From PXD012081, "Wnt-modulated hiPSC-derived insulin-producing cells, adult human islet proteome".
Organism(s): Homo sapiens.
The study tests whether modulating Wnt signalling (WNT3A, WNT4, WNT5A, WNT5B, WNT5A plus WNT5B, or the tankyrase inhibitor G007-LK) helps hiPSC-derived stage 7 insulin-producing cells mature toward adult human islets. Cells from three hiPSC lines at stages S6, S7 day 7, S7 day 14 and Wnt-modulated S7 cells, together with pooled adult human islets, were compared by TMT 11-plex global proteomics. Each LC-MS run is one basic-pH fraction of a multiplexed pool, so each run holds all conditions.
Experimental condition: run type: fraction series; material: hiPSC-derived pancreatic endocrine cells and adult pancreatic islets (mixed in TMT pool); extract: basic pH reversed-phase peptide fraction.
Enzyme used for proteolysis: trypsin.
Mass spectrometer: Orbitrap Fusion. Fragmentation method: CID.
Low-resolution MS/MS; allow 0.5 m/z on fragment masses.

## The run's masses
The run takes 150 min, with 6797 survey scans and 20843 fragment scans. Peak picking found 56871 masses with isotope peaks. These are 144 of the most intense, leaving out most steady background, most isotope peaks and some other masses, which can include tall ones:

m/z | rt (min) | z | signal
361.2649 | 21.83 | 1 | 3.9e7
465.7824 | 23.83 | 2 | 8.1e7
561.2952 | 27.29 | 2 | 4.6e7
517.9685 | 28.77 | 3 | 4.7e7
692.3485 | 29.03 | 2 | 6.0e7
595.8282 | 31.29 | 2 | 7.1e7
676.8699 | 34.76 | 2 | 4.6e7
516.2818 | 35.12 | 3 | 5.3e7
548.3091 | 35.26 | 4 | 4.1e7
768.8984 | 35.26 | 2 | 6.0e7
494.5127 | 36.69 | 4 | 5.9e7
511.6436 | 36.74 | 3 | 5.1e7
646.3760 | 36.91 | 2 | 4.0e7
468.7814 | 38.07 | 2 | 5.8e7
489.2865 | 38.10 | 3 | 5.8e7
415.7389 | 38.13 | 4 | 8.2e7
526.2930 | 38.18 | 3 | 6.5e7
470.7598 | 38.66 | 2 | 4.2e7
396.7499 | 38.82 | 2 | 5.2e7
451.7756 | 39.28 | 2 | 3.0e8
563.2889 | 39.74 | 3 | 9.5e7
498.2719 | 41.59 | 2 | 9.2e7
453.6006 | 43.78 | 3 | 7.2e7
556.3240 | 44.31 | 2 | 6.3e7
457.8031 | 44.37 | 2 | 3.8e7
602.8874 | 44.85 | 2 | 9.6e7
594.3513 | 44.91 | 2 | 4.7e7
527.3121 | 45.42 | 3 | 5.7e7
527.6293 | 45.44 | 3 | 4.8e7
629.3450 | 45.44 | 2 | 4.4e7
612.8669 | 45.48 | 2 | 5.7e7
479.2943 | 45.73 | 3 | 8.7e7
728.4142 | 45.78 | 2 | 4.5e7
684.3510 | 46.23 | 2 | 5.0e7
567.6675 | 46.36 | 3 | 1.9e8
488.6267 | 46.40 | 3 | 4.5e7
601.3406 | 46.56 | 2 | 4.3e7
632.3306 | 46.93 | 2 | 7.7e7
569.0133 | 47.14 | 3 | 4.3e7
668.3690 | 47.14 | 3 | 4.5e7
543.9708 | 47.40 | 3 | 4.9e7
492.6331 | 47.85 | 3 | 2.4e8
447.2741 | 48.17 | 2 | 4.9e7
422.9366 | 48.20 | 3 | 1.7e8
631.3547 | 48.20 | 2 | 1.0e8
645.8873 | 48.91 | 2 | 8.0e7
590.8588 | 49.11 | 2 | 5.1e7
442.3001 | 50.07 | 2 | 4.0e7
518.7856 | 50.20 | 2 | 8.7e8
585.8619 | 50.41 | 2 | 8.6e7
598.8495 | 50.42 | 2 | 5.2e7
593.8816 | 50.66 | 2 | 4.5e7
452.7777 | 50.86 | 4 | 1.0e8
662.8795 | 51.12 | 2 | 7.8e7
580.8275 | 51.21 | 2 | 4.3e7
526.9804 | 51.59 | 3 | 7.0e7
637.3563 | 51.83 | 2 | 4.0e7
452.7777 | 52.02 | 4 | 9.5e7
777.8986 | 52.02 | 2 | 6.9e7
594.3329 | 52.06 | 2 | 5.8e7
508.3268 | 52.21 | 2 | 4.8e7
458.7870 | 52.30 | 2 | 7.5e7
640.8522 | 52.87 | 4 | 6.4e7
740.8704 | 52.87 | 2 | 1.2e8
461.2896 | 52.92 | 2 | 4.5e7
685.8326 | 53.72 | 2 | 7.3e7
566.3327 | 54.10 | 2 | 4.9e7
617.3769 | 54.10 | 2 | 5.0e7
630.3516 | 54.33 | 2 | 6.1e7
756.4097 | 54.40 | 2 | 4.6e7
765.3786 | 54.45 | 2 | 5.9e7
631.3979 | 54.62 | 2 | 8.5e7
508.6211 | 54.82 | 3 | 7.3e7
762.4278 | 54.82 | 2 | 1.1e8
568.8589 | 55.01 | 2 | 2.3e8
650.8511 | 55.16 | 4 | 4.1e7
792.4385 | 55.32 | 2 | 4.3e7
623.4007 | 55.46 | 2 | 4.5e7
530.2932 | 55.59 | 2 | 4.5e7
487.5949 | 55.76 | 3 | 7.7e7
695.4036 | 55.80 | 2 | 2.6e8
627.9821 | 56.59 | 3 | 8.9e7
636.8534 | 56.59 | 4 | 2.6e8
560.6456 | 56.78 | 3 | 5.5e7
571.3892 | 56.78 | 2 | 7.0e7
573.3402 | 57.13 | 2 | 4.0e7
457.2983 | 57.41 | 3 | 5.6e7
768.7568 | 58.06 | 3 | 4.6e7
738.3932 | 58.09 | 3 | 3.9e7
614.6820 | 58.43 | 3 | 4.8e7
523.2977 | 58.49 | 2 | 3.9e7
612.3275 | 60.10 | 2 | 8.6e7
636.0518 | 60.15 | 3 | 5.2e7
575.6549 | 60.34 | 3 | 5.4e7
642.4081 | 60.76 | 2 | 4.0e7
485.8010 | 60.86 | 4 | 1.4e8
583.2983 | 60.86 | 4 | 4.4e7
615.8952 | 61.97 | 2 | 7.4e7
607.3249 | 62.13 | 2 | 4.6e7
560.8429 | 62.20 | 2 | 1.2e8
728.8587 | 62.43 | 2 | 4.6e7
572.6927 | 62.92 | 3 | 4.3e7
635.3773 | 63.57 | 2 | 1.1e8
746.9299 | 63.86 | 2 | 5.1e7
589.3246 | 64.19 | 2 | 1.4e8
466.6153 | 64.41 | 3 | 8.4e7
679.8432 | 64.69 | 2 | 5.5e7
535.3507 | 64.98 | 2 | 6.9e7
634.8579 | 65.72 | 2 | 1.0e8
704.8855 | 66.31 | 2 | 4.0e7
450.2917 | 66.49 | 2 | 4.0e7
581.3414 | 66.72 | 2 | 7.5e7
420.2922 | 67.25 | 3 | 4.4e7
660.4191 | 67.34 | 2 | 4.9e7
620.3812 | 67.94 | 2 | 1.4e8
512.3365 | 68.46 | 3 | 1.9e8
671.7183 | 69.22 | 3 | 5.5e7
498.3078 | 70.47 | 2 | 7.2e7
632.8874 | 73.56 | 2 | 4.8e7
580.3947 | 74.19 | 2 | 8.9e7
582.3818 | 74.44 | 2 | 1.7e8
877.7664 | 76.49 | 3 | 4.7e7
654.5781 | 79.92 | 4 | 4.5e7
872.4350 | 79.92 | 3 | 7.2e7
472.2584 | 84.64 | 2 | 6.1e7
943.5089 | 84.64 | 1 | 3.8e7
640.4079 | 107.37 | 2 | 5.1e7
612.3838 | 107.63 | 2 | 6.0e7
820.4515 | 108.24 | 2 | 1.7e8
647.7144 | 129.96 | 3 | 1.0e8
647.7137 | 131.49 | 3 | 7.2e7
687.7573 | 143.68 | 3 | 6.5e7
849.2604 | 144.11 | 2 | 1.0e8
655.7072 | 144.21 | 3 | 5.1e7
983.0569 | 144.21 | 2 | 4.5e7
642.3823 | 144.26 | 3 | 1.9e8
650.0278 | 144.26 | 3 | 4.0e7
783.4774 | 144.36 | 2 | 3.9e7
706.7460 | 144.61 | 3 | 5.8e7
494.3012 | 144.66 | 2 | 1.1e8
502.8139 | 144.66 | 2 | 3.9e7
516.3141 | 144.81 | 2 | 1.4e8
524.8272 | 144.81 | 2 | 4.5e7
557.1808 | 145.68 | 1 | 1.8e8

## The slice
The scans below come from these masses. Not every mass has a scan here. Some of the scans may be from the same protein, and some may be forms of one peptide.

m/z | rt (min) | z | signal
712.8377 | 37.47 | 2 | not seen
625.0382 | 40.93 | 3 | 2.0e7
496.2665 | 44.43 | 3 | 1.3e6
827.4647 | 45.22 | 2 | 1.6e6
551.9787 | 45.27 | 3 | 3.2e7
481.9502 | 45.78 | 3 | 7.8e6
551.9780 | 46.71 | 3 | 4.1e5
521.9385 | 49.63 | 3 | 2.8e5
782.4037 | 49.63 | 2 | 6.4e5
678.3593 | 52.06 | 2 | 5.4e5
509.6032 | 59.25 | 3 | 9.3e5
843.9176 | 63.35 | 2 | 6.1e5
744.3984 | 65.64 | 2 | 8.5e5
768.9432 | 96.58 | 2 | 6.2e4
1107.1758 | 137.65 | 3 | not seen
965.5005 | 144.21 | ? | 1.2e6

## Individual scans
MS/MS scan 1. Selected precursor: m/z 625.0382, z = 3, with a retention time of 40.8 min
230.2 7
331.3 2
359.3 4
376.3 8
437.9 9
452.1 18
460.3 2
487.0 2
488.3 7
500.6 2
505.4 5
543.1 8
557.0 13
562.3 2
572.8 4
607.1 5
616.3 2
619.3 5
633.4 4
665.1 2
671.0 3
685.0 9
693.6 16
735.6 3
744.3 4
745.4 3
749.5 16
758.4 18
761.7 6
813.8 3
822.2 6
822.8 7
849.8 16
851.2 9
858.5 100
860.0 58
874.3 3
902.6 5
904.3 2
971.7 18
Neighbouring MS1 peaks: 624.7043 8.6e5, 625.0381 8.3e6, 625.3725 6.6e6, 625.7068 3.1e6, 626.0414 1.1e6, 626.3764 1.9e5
Call: (tmt)-EEGK(tmt)PLQQEK(tmt)
Assignment confidence: 99%
From: Neurofilament medium polypeptide (NEFM, P07197)
Marked peaks: {"y1": 376.3, "y2": 505.4, "y3": 633.4, "y5²⁺": 437.9, "y6": 971.7, "y7²⁺": 665.1, "y8²⁺": 693.6, "y9²⁺": 758.4, "b4": 902.6, "b4²⁺": 452.1, "b6²⁺": 557.0, "b8²⁺": 685.0, "a1": 331.3, "a2": 460.3}

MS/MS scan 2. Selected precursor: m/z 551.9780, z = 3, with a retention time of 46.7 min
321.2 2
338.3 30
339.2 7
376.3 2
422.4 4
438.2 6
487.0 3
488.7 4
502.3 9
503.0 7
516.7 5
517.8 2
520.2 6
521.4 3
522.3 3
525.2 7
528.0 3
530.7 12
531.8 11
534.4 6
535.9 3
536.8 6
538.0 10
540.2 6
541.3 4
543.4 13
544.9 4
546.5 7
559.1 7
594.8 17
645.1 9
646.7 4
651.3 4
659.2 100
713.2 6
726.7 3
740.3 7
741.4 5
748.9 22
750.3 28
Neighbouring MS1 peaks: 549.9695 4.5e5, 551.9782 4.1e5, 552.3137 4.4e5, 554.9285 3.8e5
Call: (tmt)-SAK(tmt)EEIAEYR
Assignment confidence: 98%
From: Neurofilament medium polypeptide (NEFM, P07197)
Marked peaks: {"y2": 338.3, "y4": 538.0, "y5": 651.3, "b5²⁺": 502.3, "b7²⁺": 594.8, "b8²⁺": 659.2, "y4-H2O": 520.2}

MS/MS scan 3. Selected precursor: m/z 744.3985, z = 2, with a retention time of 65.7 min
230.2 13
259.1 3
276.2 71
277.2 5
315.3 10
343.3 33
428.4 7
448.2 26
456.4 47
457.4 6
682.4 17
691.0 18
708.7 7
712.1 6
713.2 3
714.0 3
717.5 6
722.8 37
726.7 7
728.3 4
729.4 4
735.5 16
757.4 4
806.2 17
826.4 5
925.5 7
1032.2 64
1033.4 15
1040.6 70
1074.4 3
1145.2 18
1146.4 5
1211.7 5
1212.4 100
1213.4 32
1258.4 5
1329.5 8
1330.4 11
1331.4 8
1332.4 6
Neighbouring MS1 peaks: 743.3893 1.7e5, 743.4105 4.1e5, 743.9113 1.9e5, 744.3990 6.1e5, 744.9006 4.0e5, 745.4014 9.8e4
Call: (tmt)-LLPEGSVDGDTR
Assignment confidence: 99%
From: Plasminogen activator inhibitor 2 (SERPINB2, P05120)
Marked peaks: {"y2": 276.2, "y4": 448.2, "y8": 806.2, "y10": 1032.2, "y11": 1145.2, "b1": 343.3, "b2": 456.4, "b4": 682.4, "b6": 826.4, "b7": 925.5, "b8": 1040.6, "b10": 1212.4, "y2-NH3": 259.1, "a1": 315.3, "a2": 428.4, "parent-H2O²⁺": 735.5, "b2 M+1": 457.4, "y10 M+1": 1033.4, "y11 M+1": 1146.4, "b10 M+1": 1213.4}

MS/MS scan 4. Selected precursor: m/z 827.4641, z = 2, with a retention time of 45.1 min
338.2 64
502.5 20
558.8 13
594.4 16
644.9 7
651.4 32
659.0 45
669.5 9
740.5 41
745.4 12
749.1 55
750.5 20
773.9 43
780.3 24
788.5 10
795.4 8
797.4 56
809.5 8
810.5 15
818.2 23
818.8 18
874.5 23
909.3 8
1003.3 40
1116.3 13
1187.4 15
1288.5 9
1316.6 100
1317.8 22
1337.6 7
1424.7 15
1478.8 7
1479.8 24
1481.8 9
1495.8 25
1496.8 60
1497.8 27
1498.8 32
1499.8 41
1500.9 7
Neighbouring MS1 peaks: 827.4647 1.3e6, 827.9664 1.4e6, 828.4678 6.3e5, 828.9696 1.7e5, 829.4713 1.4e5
The same neutral mass as scan 2, at another charge, but 2 min earlier. Shared peaks include that scan's b5²⁺, b7²⁺, b8²⁺, y2 and y5.
Call: (tmt)-SAK(tmt)EEIAEYR
Assignment confidence: 99%
From: Neurofilament medium polypeptide (NEFM, P07197)
Marked peaks: {"y2": 338.2, "y5": 651.4, "y6": 780.3, "y7": 909.3, "y9": 1337.6, "y9²⁺": 669.5, "b3": 745.4, "b4": 874.5, "b5": 1003.3, "b5²⁺": 502.5, "b6²⁺": 558.8, "b7²⁺": 594.4, "b8": 1316.6, "b8²⁺": 659.0, "b9": 1479.8, "b9²⁺": 740.5, "parent-H2O²⁺": 818.2, "b8 M+1": 1317.8}

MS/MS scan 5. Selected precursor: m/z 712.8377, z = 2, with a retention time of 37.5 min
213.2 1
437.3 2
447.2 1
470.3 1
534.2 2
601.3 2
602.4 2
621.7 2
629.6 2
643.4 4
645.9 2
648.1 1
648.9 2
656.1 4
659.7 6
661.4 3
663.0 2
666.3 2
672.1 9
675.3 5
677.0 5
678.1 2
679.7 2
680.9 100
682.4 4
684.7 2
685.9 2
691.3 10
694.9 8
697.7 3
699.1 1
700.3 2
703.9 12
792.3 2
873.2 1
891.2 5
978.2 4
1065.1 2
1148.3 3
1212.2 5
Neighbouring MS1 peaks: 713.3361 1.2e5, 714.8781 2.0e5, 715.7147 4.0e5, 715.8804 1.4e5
Call: (tmt)-EANFTVSSM(ox)HG
Assignment confidence: 99%
From: Eukaryotic initiation factor 4A-III (EIF4A3, P38919)
Marked peaks: {"b4": 691.3, "b5": 792.3, "b6": 891.2, "b9": 1212.2, "b10²⁺": 675.3, "a4": 663.0, "parent-H2O²⁺": 703.9}

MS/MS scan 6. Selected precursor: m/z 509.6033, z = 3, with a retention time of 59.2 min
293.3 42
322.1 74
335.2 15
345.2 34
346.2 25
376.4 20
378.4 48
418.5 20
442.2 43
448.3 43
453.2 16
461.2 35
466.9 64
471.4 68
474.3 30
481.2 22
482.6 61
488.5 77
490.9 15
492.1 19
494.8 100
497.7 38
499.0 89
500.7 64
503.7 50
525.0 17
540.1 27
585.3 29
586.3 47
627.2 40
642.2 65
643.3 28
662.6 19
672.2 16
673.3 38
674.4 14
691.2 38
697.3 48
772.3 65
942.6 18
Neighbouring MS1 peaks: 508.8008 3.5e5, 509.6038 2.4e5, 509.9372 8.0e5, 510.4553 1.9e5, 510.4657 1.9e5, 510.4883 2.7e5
Call: (tmt)-QLDGELGHLC(cam)R
Assignment confidence: 99%
From: 5-taurinomethyluridine-[tRNA] synthase subunit GTPB3, mitochondrial (GTPBP3, Q969Y2)
Marked peaks: {"y2": 335.2, "y3": 448.3, "y4²⁺": 293.3, "y5": 642.2, "y6²⁺": 378.4, "b3": 586.3, "b5": 772.3, "b7": 942.6, "b8²⁺": 540.1, "b2-H2O": 453.2, "y8²⁺ or b2": 471.4, "y4 or y10²⁺": 585.3, "parent-H2O³⁺": 503.7}

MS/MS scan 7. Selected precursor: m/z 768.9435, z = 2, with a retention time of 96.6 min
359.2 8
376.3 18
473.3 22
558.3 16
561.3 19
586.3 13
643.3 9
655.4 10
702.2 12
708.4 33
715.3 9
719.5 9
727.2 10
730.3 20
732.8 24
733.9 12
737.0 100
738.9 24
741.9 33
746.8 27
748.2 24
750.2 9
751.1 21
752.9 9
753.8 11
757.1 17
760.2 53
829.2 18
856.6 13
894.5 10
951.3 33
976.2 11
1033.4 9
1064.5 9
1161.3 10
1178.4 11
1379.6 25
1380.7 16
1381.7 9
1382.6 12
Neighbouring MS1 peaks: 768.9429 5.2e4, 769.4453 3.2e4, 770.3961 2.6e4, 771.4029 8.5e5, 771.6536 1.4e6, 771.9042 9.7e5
Call: (tmt)-ENIGSVFGQK(tmt)
Assignment confidence: 99%
From: Mismatch repair endonuclease PMS2 (PMS2, P54278)
Marked peaks: {"y1": 376.3, "y3": 561.3, "y4": 708.4, "y6": 894.5, "y7": 951.3, "y8": 1064.5, "y9": 1178.4, "b1": 359.2, "b2": 473.3, "b3": 586.3, "b4": 643.3, "b5": 730.3, "b6": 829.2, "b8": 1033.4, "a3": 558.3, "parent-H2O²⁺": 760.2}

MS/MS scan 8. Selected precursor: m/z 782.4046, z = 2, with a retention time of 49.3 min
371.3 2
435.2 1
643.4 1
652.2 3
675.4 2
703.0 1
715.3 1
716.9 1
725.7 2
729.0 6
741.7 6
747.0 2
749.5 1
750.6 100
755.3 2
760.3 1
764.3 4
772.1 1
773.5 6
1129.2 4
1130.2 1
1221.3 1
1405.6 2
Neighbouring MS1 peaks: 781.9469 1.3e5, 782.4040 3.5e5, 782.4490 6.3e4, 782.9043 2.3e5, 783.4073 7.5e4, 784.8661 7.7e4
Call: (tmt)-INSVEQNDM(ox)LR
Assignment confidence: 90%
From: Sodium/hydrogen exchanger 7 (SLC9A7, Q96T83)
Marked peaks: {"b8": 1129.2, "parent-H2O²⁺": 773.5, "b8 M+1": 1130.2}

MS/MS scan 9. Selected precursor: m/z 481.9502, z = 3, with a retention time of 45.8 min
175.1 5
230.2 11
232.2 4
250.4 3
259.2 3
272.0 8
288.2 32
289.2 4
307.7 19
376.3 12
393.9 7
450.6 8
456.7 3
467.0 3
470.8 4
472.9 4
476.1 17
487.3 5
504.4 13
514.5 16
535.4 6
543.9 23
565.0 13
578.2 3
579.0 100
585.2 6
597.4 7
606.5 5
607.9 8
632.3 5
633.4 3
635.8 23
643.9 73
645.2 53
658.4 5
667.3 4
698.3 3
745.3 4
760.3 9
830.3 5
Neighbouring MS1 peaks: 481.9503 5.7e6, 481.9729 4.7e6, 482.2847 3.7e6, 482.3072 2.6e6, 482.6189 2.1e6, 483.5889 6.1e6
Call: (tmt)-IRDYYQK(tmt)
Assignment confidence: 90%
From: Slit homolog 2 protein (SLIT2, O94813)
Marked peaks: {"y1": 376.3, "y2": 504.4, "b2²⁺": 250.4, "b3²⁺": 307.7, "b5²⁺": 470.8, "y2-NH3": 487.3, "b3-NH3": 597.4, "parent-H2O³⁺": 476.1}

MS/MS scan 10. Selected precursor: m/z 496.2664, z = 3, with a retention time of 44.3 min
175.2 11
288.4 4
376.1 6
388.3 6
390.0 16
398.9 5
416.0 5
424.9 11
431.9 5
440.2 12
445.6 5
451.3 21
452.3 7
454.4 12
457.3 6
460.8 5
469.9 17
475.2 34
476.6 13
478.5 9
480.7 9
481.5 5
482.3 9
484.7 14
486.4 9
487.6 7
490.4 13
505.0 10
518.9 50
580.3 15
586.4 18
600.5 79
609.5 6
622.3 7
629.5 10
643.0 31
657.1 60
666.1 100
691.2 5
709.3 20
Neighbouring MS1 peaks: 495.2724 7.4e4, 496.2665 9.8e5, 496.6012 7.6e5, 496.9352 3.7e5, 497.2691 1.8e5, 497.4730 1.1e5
Call: (tmt)-SASFREEYIR
Assignment confidence: 99%
From: Plasminogen activator inhibitor 2 (SERPINB2, P05120)
Marked peaks: {"y1": 175.2, "y2": 288.4, "y3": 451.3, "y4": 580.3, "y5": 709.3, "b2": 388.3, "b3": 475.2, "b4": 622.3, "b5²⁺": 390.0, "b6²⁺": 454.4, "b7²⁺": 518.9, "b8²⁺": 600.5, "b9²⁺": 657.1, "b3-H2O": 457.3, "parent-H2O³⁺": 490.4, "y3 M+1": 452.3}

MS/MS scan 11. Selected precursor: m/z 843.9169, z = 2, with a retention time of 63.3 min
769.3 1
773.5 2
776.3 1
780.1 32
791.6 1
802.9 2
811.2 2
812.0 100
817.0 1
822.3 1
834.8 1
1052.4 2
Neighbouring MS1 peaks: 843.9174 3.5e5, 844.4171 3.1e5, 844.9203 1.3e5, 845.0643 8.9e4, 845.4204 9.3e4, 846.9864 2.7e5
Call: (tmt)-GEM(ox)QYM(ox)YFK(tmt)
Assignment confidence: 60%
From: Ubiquitin carboxyl-terminal hydrolase 47 (USP47, Q96K76), if the peptide is right
Marked peaks: nothing assigned

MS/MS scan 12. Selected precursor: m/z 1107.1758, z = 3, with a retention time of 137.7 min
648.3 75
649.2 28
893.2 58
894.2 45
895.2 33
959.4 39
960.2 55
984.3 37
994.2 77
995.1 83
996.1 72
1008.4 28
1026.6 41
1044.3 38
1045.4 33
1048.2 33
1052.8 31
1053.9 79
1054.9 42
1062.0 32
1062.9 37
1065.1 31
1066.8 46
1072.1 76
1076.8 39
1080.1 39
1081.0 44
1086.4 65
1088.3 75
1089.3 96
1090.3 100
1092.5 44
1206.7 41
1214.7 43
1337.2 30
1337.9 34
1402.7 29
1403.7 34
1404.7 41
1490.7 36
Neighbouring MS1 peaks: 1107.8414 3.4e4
Call: (tmt)-IGSSNM(ox)GPVGSGISGGMGSM(ox)NSVTGGMGMGLDR
Assignment confidence: 30%
Runners-up: (tmt)-IGSSNM(ox)GPVGSGISGGM(ox)GSMNSVTGGMGMGLDR - 25%
From: Myelin expression factor 2 (MYEF2, Q9P2K5), if the peptide is right
Marked peaks, assuming the first: {"y6": 648.3, "y9": 893.2, "y10": 994.2, "y20²⁺": 959.4, "y22²⁺": 1044.3, "y26²⁺": 1214.7, "b13": 1402.7, "b9 or y23²⁺": 1088.3, "y6 M+1": 649.2}

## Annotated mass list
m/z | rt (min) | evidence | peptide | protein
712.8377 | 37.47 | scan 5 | (tmt)-EANFTVSSM(ox)HG | EIF4A3
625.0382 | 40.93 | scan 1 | (tmt)-EEGK(tmt)PLQQEK(tmt) | NEFM
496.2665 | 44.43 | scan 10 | (tmt)-SASFREEYIR | SERPINB2
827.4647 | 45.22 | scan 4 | (tmt)-SAK(tmt)EEIAEYR | NEFM
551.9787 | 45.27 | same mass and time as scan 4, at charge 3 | (tmt)-SAK(tmt)EEIAEYR | NEFM
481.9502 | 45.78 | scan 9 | (tmt)-IRDYYQK(tmt) | SLIT2
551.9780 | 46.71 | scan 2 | (tmt)-SAK(tmt)EEIAEYR | NEFM
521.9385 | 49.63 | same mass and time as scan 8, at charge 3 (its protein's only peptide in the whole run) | (tmt)-INSVEQNDM(ox)LR | SLC9A7 (rests on one peptide)
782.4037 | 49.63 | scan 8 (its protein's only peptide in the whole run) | (tmt)-INSVEQNDM(ox)LR | SLC9A7 (rests on one peptide)
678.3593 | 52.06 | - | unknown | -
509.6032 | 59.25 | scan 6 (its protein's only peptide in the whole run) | (tmt)-QLDGELGHLC(cam)R | GTPBP3 (rests on one peptide)
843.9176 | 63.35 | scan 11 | (tmt)-GEM(ox)QYM(ox)YFK(tmt) (uncertain) | USP47, if the peptide is right
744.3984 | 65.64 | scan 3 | (tmt)-LLPEGSVDGDTR | SERPINB2
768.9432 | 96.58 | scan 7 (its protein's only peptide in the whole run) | (tmt)-ENIGSVFGQK(tmt) | PMS2 (rests on one peptide)
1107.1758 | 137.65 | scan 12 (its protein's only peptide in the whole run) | (tmt)-IGSSNM(ox)GPVGSGISGGMGSM(ox)NSVTGGMGMGLDR (only a guess) | MYEF2, if the peptide is right (rests on one peptide)
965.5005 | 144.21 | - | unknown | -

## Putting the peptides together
- Scans 1, 2 and 4: 2 peptides of Neurofilament medium polypeptide (NEFM, P07197). These scans cover residues 312-321 and 763-772 of its 916 residues.
- Scans 3 and 10: 2 peptides of Plasminogen activator inhibitor 2 (SERPINB2, P05120). These scans cover residues 134-143 and 184-195 of its 415 residues.